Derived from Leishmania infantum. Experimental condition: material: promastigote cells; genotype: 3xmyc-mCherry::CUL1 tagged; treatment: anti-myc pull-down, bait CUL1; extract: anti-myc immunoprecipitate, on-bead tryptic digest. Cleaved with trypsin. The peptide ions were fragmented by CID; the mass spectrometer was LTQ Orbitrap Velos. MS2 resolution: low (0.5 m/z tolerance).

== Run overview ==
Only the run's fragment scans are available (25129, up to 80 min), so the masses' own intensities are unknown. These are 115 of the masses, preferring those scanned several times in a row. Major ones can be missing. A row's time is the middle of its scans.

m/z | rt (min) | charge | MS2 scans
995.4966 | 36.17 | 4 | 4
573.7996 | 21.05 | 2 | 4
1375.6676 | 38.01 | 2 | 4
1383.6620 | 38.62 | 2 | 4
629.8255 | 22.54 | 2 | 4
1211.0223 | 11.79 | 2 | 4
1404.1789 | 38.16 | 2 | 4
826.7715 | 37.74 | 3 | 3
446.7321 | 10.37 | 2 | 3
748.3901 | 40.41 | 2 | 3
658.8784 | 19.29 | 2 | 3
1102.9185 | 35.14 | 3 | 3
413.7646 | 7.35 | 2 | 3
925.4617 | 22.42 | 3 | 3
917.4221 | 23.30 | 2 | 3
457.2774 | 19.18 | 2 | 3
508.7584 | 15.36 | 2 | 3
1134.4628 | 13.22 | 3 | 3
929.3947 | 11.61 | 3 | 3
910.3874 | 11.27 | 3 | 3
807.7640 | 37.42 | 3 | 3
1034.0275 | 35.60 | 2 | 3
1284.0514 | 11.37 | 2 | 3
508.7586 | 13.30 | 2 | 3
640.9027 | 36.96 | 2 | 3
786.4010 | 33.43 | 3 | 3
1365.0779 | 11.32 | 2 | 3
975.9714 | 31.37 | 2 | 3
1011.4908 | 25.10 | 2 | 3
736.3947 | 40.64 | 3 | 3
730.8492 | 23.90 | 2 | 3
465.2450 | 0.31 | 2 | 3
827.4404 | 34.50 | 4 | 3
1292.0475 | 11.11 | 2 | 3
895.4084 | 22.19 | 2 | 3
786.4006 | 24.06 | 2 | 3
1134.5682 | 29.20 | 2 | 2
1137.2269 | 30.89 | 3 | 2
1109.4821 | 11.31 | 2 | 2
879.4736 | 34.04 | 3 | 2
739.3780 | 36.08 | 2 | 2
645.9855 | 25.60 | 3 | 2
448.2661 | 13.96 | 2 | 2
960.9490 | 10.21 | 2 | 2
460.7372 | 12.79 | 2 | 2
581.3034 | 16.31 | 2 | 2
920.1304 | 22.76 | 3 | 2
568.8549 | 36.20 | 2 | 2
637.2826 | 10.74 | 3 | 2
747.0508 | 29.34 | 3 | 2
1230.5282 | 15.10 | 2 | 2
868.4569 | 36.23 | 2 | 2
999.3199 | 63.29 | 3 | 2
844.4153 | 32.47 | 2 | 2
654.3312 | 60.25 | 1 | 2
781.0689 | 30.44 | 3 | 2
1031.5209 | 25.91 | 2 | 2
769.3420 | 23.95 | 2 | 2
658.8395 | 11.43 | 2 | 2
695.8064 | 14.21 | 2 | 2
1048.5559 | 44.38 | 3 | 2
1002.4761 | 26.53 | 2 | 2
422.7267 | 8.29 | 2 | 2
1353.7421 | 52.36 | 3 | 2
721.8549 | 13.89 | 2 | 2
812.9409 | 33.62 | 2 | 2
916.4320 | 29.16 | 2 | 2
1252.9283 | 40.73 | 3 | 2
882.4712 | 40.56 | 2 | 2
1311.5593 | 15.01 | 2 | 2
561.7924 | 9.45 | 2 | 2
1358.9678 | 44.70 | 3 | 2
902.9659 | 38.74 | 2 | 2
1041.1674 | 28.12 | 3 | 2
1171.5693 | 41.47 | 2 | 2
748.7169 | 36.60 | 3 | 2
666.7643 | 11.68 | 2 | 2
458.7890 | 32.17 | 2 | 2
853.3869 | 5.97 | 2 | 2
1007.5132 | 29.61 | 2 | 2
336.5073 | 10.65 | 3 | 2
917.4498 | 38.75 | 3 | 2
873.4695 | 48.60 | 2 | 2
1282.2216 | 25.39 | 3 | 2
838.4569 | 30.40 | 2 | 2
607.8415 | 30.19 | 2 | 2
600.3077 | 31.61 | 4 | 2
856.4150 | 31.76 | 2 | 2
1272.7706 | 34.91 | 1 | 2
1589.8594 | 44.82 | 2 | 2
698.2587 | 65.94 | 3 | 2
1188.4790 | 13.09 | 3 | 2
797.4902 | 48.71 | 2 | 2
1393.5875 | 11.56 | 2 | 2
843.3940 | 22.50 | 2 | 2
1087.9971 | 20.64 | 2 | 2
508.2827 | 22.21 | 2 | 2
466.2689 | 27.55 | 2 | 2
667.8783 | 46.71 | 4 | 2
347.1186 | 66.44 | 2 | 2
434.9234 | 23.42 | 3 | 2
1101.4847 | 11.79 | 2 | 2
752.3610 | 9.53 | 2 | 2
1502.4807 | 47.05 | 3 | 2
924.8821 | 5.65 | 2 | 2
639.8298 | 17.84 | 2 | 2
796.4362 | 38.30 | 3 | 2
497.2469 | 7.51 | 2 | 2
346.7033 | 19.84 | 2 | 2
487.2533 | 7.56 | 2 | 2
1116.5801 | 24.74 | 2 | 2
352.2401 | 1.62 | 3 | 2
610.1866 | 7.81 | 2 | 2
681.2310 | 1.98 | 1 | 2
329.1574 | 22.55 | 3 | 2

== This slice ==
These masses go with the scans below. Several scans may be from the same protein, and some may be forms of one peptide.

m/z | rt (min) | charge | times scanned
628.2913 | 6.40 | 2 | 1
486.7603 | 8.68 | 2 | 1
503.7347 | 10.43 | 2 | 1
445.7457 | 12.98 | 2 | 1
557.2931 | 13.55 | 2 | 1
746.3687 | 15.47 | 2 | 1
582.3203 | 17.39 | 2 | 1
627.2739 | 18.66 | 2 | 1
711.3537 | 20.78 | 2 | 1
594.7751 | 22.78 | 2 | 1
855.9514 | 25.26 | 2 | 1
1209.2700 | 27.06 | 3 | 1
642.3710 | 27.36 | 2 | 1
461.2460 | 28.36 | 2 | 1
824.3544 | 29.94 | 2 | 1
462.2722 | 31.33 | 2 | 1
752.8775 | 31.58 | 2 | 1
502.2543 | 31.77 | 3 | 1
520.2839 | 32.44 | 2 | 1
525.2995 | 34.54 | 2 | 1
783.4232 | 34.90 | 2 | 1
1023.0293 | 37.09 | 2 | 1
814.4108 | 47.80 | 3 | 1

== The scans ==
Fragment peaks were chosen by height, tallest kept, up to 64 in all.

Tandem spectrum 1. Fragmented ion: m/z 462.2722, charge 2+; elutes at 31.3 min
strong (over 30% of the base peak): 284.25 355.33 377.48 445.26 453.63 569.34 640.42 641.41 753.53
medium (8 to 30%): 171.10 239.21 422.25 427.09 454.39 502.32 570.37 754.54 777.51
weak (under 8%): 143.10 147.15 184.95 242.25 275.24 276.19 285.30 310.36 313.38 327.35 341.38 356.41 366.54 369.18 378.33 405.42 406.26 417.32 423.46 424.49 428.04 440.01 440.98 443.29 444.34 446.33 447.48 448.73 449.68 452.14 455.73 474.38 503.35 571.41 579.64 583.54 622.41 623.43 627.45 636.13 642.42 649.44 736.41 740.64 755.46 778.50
Likeliest peptide: GLIAFFQK
Reliability: near certain
Ion assignments:
377.48: y6^2
640.42: y5
753.53: y6
569.34: y4
284.25: b3
641.41: y5 iso1
453.63: precursor-18^2
355.33: b4
754.54: y6 iso1
570.37: y4 iso1
422.25: y3
777.51: b7
171.10: b2
502.32: b5
143.10: a2
778.50: b7 iso1
474.38: a5
736.41: y6-17
356.41: b4 iso1
649.44: b6
623.43: y5-17
147.15: y1
503.35: b5 iso1
275.24: y2

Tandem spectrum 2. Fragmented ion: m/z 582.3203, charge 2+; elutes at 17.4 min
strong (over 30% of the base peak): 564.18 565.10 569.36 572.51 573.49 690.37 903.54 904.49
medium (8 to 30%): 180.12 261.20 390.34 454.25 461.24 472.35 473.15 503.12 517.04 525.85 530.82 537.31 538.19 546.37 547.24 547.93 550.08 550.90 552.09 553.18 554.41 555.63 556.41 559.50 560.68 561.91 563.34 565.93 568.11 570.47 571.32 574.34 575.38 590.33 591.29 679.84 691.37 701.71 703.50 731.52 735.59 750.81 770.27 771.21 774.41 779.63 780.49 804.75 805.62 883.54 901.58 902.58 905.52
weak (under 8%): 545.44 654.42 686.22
Likeliest peptide: IM[Oxidation]EAITVVGSK
Reliability: near certain
Ion assignments:
903.54: y9
904.49: y9 iso1
556.41: b5-18
261.20: b2
525.85: y10^2
703.50: y7
774.41: b7 or y8
390.34: y4 or b3
590.33: y6
461.24: b4
686.22: y7-17

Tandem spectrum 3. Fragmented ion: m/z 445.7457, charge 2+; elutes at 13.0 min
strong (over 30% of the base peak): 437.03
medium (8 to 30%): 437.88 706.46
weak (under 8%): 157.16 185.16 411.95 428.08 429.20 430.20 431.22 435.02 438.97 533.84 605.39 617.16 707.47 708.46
Likeliest peptide: ALTSELEK
Reliability: very likely
Ion assignments:
437.03: precursor-18^2
706.46: y6
707.47: y6 iso1
185.16: b2

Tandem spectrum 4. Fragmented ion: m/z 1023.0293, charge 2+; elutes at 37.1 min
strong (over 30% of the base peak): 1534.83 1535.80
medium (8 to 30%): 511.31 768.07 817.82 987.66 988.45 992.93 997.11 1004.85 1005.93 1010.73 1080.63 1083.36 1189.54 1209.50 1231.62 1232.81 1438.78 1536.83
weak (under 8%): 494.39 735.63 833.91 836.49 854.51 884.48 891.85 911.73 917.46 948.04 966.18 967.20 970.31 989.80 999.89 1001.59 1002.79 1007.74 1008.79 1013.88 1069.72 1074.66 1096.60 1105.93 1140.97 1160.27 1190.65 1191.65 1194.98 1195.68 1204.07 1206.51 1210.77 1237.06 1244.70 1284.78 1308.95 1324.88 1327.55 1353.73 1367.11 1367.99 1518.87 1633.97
Likeliest peptide: ANILVPEVNSSWQGDFIR
Reliability: very likely
Ion assignments:
1534.83: y13
1535.80: y13 iso1
987.66: y17^2
1209.50: y10
511.31: b5
1438.78: b13
817.82: y14^2
768.07: y13^2
494.39: b5-17
1096.60: a11
836.49: b8
1633.97: y14

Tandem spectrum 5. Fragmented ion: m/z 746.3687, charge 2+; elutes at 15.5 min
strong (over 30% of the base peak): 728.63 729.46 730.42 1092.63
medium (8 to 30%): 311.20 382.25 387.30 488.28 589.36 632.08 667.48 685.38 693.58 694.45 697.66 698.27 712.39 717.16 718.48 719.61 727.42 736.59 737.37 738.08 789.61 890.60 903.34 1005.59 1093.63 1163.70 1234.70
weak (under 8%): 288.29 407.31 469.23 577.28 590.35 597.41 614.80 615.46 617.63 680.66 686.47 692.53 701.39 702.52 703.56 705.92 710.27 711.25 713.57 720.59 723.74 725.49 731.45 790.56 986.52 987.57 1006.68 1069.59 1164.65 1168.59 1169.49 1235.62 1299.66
Likeliest peptide: EQAASDTAETTVLR
Reliability: near certain
Ion assignments:
1092.63: y10
718.48: y6
1005.59: y9
685.38: b7-18
789.61: y7
1093.63: y10 iso1
589.36: y5
311.20: b3-18
890.60: y8
1234.70: y12
382.25: b4-18
1163.70: y11
387.30: y3
488.28: y4
903.34: b9
1006.68: y9 iso1
1164.65: y11 iso1
986.52: b10-18
701.39: y6-17
1235.62: y12 iso1
790.56: y7 iso1
469.23: b5-18
590.35: y5 iso1
288.29: y2
1299.66: b13-18

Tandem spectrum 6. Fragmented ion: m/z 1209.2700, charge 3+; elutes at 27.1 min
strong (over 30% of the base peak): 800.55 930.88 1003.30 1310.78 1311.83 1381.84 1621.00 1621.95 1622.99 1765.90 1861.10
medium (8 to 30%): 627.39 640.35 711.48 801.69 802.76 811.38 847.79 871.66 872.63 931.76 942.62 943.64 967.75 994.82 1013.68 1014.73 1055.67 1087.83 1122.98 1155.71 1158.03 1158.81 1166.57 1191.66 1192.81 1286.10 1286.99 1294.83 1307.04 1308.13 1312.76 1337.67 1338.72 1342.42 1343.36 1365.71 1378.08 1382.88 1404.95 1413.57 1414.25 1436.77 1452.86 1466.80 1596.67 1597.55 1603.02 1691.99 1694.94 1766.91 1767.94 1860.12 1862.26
Likeliest peptide: NWKPEAEEAPAAAAEEAPAAPAAATPVAAAPVAVSGDR with an M+1 precursor
Reliability: very likely
Ion assignments:
1621.00: y18
1621.95: y18 iso1
800.55: y8
930.88: y21^2
1003.30: b20^2
1310.78: y14
1311.83: y14 iso1
1765.90: b17
1381.84: y15
1766.91: b17 iso1
1013.68: y11
1413.57: b30^2
942.62: y10
871.66: y9
1122.98: b23^2
1860.12: y21
801.69: y8 iso1
1378.08: b29^2
1596.67: b34^2
1382.88: y15 iso1
1307.04: b27^2
1294.83: b12
1055.67: b9
1452.86: y16
967.75: b19^2
1014.73: y11 iso1
1286.10: y29^2
1342.42: b28^2
1691.99: y19
872.63: y9 iso1
1694.94: b16
1365.71: b13
943.64: y10 iso1
1436.77: b14
1166.57: y26^2
627.39: a5

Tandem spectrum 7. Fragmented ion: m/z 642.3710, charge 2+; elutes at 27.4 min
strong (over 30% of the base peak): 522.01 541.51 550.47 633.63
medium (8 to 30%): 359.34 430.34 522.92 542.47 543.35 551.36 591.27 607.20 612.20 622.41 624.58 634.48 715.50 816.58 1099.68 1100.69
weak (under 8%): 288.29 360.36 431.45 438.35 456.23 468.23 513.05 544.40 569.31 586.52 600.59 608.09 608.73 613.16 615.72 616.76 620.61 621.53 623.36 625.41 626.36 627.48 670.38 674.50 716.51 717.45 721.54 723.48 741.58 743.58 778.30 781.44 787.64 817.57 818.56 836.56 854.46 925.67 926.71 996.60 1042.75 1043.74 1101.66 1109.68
Likeliest peptide: ALGPETATLAALR
Reliability: near certain
Ion assignments:
550.47: y11^2
633.63: precursor-18^2
522.01: y10^2
541.51: y11-18^2
430.34: y4
1099.68: y11
715.50: y7
816.58: y8
1100.69: y11 iso1
622.41: b7-18
607.20: y12^2
543.35: y5
359.34: y3
716.51: y7 iso1
817.57: y8 iso1
854.46: b9
569.31: b6
1042.75: y10
996.60: b11
925.67: b10
626.36: y6-18
1109.68: b12
836.56: b9-18
288.29: y2
623.36: b7-18 iso1
431.45: y4 iso1
1043.74: y10 iso1
468.23: b5
926.71: b10 iso1
544.40: y5 iso1
723.48: b8-18
360.36: y3 iso1

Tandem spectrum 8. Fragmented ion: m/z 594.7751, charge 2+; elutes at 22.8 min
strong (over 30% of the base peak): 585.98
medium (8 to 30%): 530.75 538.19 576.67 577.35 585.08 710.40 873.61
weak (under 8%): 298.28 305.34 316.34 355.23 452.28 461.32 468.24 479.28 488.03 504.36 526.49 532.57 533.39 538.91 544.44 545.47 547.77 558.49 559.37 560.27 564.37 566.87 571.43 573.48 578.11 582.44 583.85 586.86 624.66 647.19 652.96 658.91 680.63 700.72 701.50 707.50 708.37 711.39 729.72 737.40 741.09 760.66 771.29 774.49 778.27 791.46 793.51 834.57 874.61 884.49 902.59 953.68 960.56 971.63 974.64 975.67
Likeliest peptide: [Acetyl]-ATTYEEFSAK
Reliability: near certain
Ion assignments:
585.98: precursor-18^2
710.40: y6
538.19: y9^2
873.61: y7
461.32: b4-18
884.49: b7
737.40: b6
305.34: y3
479.28: b4
452.28: y4
874.61: y7 iso1
711.39: y6 iso1
298.28: b3-18
564.37: y5-17

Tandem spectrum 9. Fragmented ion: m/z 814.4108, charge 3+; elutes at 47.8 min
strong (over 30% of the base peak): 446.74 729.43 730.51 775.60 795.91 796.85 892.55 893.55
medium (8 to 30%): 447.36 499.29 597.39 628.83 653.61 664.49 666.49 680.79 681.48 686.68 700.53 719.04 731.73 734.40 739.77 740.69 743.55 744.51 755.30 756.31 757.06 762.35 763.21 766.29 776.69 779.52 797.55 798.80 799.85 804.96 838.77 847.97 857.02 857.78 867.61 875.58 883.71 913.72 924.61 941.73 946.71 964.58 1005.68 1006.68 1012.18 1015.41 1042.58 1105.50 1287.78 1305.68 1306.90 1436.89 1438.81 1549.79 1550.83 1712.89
Likeliest peptide: TSTAVFENILNDMIYPSDVVGR
Reliability: very likely
Ion assignments:
729.43: y7
775.60: b14^2
892.55: y8
730.51: y7 iso1
446.74: y8^2
796.85: y14^2
653.61: b12^2
719.04: b13^2
1305.68: b12
847.97: b15-18^2
1436.89: b13
857.02: b15^2
1105.50: b20^2
1550.83: b14 iso1
1005.68: y9
1712.89: b15
1549.79: b14

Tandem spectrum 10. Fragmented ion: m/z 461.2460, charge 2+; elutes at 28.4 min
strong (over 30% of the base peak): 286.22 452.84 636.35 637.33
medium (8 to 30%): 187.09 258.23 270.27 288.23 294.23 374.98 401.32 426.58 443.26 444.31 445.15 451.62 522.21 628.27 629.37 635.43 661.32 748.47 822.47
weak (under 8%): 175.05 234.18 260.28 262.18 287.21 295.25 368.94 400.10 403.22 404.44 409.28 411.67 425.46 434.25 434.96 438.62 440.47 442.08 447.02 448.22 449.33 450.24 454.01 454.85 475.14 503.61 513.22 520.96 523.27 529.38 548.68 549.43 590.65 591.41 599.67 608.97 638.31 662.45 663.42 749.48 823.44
Likeliest peptide: VWNLDFK
Reliability: very likely
Ion assignments:
636.35: y5
286.22: b2
637.33: y5 iso1
294.23: y2
628.27: b5
522.21: y4
822.47: y6
258.23: a2
629.37: b5 iso1
400.10: b3
823.44: y6 iso1
523.27: y4 iso1
409.28: y3
513.22: b4

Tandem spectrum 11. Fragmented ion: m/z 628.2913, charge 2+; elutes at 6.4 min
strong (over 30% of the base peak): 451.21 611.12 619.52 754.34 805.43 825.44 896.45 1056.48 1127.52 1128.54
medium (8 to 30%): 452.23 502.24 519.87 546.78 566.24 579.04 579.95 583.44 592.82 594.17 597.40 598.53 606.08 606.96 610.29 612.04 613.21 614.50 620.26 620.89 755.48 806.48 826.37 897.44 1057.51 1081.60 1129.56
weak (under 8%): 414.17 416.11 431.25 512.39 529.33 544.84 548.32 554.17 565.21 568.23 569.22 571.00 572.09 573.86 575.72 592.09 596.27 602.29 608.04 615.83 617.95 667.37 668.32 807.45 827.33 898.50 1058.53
Likeliest peptide: KAC[Carbamidomethyl]AASTDFER
Reliability: near certain
Ion assignments:
619.52: precursor-18^2
1127.52: y10
451.21: y3
805.43: b8
754.34: y6
825.44: y7
1056.48: y9
896.45: y8
1128.54: y10 iso1
1057.51: y9 iso1
826.37: y7 iso1
897.44: y8 iso1
755.48: y6 iso1
806.48: b8 iso1
1081.60: b10
452.23: y3 iso1
519.87: y9-18^2
566.24: y4
502.24: b5
431.25: b4
548.32: y4-18
667.37: y5
414.17: b4-17

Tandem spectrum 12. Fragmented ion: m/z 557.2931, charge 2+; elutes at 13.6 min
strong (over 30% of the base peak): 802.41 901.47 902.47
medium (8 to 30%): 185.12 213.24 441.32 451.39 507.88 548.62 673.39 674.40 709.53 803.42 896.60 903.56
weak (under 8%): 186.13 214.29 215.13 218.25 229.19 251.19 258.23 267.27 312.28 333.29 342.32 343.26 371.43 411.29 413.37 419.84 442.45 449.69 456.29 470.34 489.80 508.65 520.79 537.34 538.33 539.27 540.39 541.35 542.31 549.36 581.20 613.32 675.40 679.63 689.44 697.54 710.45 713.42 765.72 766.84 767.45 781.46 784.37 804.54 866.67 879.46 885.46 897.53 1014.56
Likeliest peptide: VLVENPEDAK
Reliability: near certain
Ion assignments:
901.47: y8
802.41: y7
902.47: y8 iso1
673.39: y6
451.39: y8^2
213.24: b2
185.12: a2
507.88: y9^2
803.42: y7 iso1
896.60: b8
674.40: y6 iso1
548.62: precursor-18^2
441.32: b4
312.28: b3
218.25: y2
538.33: b5-17
333.29: y3
897.53: b8 iso1
541.35: y5-18
413.37: a4
784.37: y7-18
442.45: b4 iso1

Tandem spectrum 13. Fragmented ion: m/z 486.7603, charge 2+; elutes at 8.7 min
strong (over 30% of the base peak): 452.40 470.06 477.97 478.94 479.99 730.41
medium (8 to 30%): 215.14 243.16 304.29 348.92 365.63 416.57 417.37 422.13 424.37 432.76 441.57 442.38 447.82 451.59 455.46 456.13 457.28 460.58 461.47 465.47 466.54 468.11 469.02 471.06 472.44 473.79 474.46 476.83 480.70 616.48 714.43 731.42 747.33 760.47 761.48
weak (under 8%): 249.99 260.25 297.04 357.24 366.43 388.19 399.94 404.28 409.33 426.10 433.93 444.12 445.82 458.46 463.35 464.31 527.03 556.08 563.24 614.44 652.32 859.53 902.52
Likeliest peptide: LENQALER
Reliability: very likely
Ion assignments:
477.97: precursor-18^2
730.41: y6
731.42: y6 iso1
243.16: b2
215.14: a2
417.37: y3
616.48: y5
304.29: y2
859.53: y7
357.24: b3
652.32: b6-17

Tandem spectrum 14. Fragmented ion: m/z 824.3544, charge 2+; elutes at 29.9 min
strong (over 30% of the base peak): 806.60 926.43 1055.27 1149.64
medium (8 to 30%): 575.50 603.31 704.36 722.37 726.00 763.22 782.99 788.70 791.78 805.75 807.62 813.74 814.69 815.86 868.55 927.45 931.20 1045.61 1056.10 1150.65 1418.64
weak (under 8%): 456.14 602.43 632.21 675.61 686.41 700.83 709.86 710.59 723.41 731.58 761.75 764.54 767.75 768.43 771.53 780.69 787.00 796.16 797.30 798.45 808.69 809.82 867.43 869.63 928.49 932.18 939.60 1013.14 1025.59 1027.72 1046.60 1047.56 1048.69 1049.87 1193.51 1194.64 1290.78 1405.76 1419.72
Likeliest peptide: FSAESTVYC[Carbamidomethyl]FPEPN
Reliability: very likely
Ion assignments:
926.43: y7
927.45: y7 iso1
722.37: b7
763.22: y6
704.36: b7-18
603.31: y5
1045.61: b9
1418.64: b12
456.14: y4
1419.72: b12 iso1
723.41: b7 iso1
1025.59: y8
867.43: b8-18

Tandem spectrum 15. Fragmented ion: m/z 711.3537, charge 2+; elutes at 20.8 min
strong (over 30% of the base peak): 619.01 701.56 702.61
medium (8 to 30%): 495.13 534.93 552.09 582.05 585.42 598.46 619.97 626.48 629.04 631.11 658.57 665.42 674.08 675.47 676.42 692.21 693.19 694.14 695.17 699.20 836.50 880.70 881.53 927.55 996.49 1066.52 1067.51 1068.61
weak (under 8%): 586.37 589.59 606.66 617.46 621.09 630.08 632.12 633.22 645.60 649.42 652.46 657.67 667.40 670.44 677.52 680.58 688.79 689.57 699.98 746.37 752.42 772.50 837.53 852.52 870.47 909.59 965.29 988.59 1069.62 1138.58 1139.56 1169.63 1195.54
Likeliest peptide: GLLAADESIGSC[Carbamidomethyl]TK
Reliability: near certain
Ion assignments:
495.13: y4
552.09: y5
1067.51: y10
996.49: y9
665.42: y6
927.55: b10
626.48: y12^2
909.59: b10-18
870.47: b9
1138.58: y11
752.42: y7
652.46: b7-18
852.52: b9-18
670.44: b7
1139.56: y11 iso1

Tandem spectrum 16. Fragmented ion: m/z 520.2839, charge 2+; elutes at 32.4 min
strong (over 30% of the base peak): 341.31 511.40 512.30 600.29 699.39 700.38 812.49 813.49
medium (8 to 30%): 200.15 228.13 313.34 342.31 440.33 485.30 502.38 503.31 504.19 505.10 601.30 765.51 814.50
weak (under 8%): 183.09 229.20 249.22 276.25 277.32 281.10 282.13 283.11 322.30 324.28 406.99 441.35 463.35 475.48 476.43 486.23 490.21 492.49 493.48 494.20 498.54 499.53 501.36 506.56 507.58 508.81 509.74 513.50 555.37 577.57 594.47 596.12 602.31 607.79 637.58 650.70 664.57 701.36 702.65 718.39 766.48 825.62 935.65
Likeliest peptide: NLLVDYFR
Reliability: near certain
Ion assignments:
699.39: y5
812.49: y6
341.31: b3
511.40: precursor-18^2
600.29: y4
813.49: y6 iso1
700.38: y5 iso1
228.13: b2
440.33: b4
200.15: a2
601.30: y4 iso1
313.34: a3
485.30: y3
441.35: b4 iso1
463.35: y7^2
555.37: b5
322.30: y2
718.39: b6
324.28: b3-17

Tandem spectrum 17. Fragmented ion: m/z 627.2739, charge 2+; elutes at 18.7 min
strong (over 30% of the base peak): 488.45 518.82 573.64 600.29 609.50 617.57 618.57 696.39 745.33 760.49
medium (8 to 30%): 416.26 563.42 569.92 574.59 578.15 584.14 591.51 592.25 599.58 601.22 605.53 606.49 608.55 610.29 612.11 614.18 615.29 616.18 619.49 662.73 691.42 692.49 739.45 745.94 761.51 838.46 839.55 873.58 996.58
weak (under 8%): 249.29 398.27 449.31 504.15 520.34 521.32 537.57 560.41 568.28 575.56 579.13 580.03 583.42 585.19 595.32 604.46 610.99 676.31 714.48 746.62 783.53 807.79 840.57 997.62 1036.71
Likeliest peptide: DYHFLENC[Carbamidomethyl]R
Reliability: very likely
Ion assignments:
618.57: precursor-18^2
488.45: y7^2
838.46: y6
569.92: y8^2
691.42: y5
563.42: b4
416.26: b3
839.55: y6 iso1
578.15: y4
692.49: y5 iso1
398.27: b3-18
449.31: y3
560.41: y4-18
676.31: b5

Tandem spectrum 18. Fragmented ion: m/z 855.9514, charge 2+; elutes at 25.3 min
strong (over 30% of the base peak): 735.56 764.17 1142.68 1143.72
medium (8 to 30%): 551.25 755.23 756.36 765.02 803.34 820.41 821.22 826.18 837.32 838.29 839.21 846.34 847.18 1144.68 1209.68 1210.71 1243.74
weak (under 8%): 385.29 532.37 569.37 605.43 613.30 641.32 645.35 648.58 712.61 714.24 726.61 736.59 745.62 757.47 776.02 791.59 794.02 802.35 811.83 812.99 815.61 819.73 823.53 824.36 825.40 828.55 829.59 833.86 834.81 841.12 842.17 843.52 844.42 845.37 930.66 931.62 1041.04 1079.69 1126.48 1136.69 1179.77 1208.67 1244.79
Likeliest peptide: AIGPETPDGEVLNVATK
Reliability: near certain
Ion assignments:
764.17: y15^2
1142.68: y11
1143.72: y11 iso1
735.56: y14^2
847.18: precursor-18^2
838.29: b9
820.41: b9-18 or y16^2
755.23: y15-18^2
839.21: b9 iso1
551.25: b6-18
1243.74: y12
930.66: y9
1244.79: y12 iso1
645.35: y6
532.37: y5
569.37: b6
1179.77: b12
931.62: y9 iso1

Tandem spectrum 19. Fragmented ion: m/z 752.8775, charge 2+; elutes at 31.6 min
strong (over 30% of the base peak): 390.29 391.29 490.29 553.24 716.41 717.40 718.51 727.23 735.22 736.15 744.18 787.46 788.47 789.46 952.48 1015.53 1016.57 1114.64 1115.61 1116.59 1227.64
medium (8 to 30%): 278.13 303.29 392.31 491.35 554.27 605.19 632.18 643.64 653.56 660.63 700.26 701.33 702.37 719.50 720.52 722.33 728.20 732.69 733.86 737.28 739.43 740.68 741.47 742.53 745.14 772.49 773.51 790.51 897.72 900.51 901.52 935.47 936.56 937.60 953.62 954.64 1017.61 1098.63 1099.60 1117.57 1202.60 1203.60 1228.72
Likeliest peptide: NYLVDIAYYSQR
Reliability: near certain
Ion assignments:
787.46: y6
718.51: b6
1115.61: b9
744.18: precursor-18^2
1015.53: y8
716.41: y5
391.29: b3
1114.64: y9
553.24: y4
390.29: y3
788.47: y6 iso1
1116.59: b9 iso1
952.48: b8
1227.64: y10
490.29: b4
719.50: b6 iso1
900.51: y7
772.49: b7-17
1228.72: y10 iso1
701.33: b6-17
554.27: y4 iso1
935.47: b8-17
773.51: b7-17 iso1
953.62: b8 iso1
1202.60: b10
278.13: b2
392.31: b3 iso1
491.35: b4 iso1
303.29: y2
901.52: y7 iso1
1098.63: b9-17

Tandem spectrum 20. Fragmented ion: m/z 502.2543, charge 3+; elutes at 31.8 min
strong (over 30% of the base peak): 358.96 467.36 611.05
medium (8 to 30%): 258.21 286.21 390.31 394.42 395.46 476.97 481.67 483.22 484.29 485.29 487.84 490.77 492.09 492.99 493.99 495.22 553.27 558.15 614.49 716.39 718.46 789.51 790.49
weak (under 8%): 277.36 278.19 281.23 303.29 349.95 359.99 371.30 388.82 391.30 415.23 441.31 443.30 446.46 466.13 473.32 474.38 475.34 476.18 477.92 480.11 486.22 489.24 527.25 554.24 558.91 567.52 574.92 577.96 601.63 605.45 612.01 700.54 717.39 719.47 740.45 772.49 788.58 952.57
Same neutral mass as scan 19, at another charge and at about the same time. Shared peaks include that scan's b6, b8, y2, y3, y4 and y5.
Likeliest peptide: NYLVDIAYYSQR
Reliability: near certain
Ion assignments:
358.96: y5^2
553.27: y4
395.46: b7^2
476.97: b8^2
614.49: y10^2
390.31: y3
789.51: b7
716.39: y5
558.15: y9^2 or b9^2
718.46: b6
790.49: b7 iso1
394.42: y6^2
286.21: y2-17
952.57: b8
717.39: y5 iso1
554.24: y4 iso1
772.49: b7-17
719.47: b6 iso1
303.29: y2
473.32: b4-17

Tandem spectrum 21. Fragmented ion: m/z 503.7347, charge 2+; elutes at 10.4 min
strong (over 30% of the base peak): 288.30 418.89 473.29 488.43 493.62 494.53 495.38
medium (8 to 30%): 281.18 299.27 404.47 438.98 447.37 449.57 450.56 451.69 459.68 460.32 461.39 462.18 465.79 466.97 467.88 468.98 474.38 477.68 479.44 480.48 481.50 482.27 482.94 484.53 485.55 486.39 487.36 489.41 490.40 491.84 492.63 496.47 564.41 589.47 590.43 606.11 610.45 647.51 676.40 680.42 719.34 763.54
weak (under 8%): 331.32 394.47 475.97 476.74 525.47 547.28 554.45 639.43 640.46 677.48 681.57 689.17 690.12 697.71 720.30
Likeliest peptide: LGC[Carbamidomethyl]SEGDLR
Reliability: near certain
Ion assignments:
494.53: precursor-18^2
418.89: y7^2
288.30: y2
460.32: y4
676.40: y6
719.34: b7
589.47: y5
447.37: y8^2
461.39: y4 iso1
720.30: b7 iso1
677.48: y6 iso1
331.32: b3
547.28: b5

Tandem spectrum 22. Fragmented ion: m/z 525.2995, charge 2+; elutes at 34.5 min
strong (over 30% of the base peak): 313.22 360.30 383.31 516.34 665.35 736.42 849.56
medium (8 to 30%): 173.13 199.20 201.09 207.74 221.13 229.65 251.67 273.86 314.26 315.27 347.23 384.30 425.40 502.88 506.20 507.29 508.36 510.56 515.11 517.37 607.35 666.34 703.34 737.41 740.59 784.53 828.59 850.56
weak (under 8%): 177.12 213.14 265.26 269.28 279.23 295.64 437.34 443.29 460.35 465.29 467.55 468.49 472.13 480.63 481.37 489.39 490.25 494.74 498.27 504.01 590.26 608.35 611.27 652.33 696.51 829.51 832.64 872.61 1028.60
Likeliest peptide: SLIEFLEAK
Reliability: near certain
Ion assignments:
516.34: precursor-18^2
849.56: y7
736.42: y6
425.40: y7^2 or b4-18
850.56: y7 iso1
314.26: b3
607.35: y5
201.09: b2
173.13: a2
737.41: y6 iso1
703.34: b6
347.23: y3
460.35: y4
608.35: y5 iso1

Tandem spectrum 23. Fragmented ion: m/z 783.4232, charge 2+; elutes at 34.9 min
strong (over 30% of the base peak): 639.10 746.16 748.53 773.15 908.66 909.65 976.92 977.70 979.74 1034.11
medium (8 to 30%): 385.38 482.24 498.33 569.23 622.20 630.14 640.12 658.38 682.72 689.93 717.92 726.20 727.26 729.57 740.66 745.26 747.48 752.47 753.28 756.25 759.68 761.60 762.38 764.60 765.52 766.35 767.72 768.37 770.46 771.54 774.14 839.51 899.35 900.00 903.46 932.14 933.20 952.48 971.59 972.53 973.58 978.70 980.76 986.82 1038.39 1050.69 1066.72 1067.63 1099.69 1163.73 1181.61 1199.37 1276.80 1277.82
Likeliest peptide: EC[Carbamidomethyl]PLSAPAELLPLR
Reliability: near certain
Ion assignments:
908.66: y8
639.10: y12^2
909.65: y8 iso1
979.74: y9
1276.80: y12
385.38: y3
1277.82: y12 iso1
1066.72: y10
482.24: b4-18
658.38: b6
1163.73: b11-18
1181.61: b11
740.66: y6
1067.63: y10 iso1
980.76: y9 iso1
498.33: y4
569.23: b5-18

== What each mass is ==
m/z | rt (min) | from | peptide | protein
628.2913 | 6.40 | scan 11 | KAC[Carbamidomethyl]AASTDFER | Putative 40S ribosomal protein L14 (A4I011)
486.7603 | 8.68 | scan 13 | LENQALER | 2-oxoisovalerate dehydrogenase subunit alpha (A0A6L0XNG6)
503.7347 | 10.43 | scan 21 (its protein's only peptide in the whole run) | LGC[Carbamidomethyl]SEGDLR | Hypothetical_protein (A0A6L0XNU8) (rests on one peptide)
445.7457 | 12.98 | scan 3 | ALTSELEK | 40S ribosomal protein S7 (A0A6L0WGP7)
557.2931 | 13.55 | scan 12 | VLVENPEDAK | Putative 40S ribosomal protein L14 (A4I011)
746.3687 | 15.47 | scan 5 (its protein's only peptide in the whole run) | EQAASDTAETTVLR | TerD_domain_containing_protein_-_putative (A0A6L0XL16) (rests on one peptide)
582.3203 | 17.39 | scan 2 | IM[Oxidation]EAITVVGSK | 40S_ribosomal_protein_S16_-_putative (A0A6L0XIB0)
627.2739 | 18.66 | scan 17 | DYHFLENC[Carbamidomethyl]R | HIT_zinc_finger/Zinc_finger_C-x8-C-x5-C-x3-H_type _(And_similar)_-_putative (A0A6L0XJR0)
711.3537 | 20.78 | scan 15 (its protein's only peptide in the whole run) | GLLAADESIGSC[Carbamidomethyl]TK | Fructose-bisphosphate aldolase (A0A6L0XTR4) (rests on one peptide)
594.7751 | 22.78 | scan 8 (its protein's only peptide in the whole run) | [Acetyl]-ATTYEEFSAK | KMP-11B (or a close relative) (rests on one peptide)
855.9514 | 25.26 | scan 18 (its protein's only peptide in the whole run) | AIGPETPDGEVLNVATK | Coatomer subunit beta' (A0A6L0XYI1) (rests on one peptide)
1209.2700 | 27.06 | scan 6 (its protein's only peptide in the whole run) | NWKPEAEEAPAAAAEEAPAAPAAATPVAAAPVAVSGDR with an M+1 precursor | Dihydrolipoamide acetyltransferase component of pyruvate dehydrogenase complex (A0A6L0XS81) (rests on one peptide)
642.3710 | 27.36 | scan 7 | ALGPETATLAALR | Hypothetical_protein_-_conserved (A0A6L0XQK9)
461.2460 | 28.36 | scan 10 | VWNLDFK | 2-oxoisovalerate dehydrogenase subunit alpha (A0A6L0XNG6)
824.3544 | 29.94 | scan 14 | FSAESTVYC[Carbamidomethyl]FPEPN | Hypothetical_protein_-_conserved (A0A6L0XQK9)
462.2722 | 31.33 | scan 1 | GLIAFFQK | 40S_ribosomal_protein_S16_-_putative (A0A6L0XIB0)
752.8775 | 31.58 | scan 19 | NYLVDIAYYSQR | 60S ribosomal protein L18a (A0A6L0XMX3)
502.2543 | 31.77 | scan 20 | NYLVDIAYYSQR | 60S ribosomal protein L18a (A0A6L0XMX3)
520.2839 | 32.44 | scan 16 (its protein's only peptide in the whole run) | NLLVDYFR | Ribosome production factor 2 homolog (A0A6L0XFN4) (rests on one peptide)
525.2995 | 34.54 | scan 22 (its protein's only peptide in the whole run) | SLIEFLEAK | Cytoplasmic dynein 2 heavy chain 1 (A4I2W5) (rests on one peptide)
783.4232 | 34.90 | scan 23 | EC[Carbamidomethyl]PLSAPAELLPLR | HIT_zinc_finger/Zinc_finger_C-x8-C-x5-C-x3-H_type _(And_similar)_-_putative (A0A6L0XJR0)
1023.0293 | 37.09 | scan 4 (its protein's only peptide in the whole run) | ANILVPEVNSSWQGDFIR | Dihydrolipoamide acetyltransferase component of pyruvate dehydrogenase complex (A0A6L0XS81) (rests on one peptide)
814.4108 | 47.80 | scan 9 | TSTAVFENILNDMIYPSDVVGR | 40S ribosomal protein S7 (A0A6L0WGP7)

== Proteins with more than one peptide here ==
- Scans 1 and 2: 2 peptides of 40S_ribosomal_protein_S16_-_putative (LINF_260013700, A0A6L0XIB0). These scans cover residues 54-64 and 94-101 of its 149 residues.
- Scans 3 and 9: 2 peptides of 40S ribosomal protein S7 (LINF_010009200, A0A6L0WGP7). These scans cover residues 80-87 and 120-141 of its 200 residues.
- Scans 4 and 6: 2 peptides of Dihydrolipoamide acetyltransferase component of pyruvate dehydrogenase complex (LINF_360034400, A0A6L0XS81). These scans cover residues 110-147 and 297-314 of its 463 residues.
- Scans 7 and 14: 2 peptides of Hypothetical_protein_-_conserved (LINF_350031300, A0A6L0XQK9). These scans cover residues 296-322 of its 322 residues.
- Scans 10 and 13: 2 peptides of 2-oxoisovalerate dehydrogenase subunit alpha (LINF_210022900, A0A6L0XNG6). These scans cover residues 33-39 and 244-251 of its 479 residues.
- Scans 11 and 12: 2 peptides of Putative 40S ribosomal protein L14 (LINJ_22_1370, A4I011). These scans cover residues 94-103 and 158-168 of its 233 residues.
- Scans 17 and 23: 2 peptides of HIT_zinc_finger/Zinc_finger_C-x8-C-x5-C-x3-H_type _(And_similar)_-_putative (LINF_280008900, A0A6L0XJR0). These scans cover residues 162-170 and 380-393 of its 633 residues.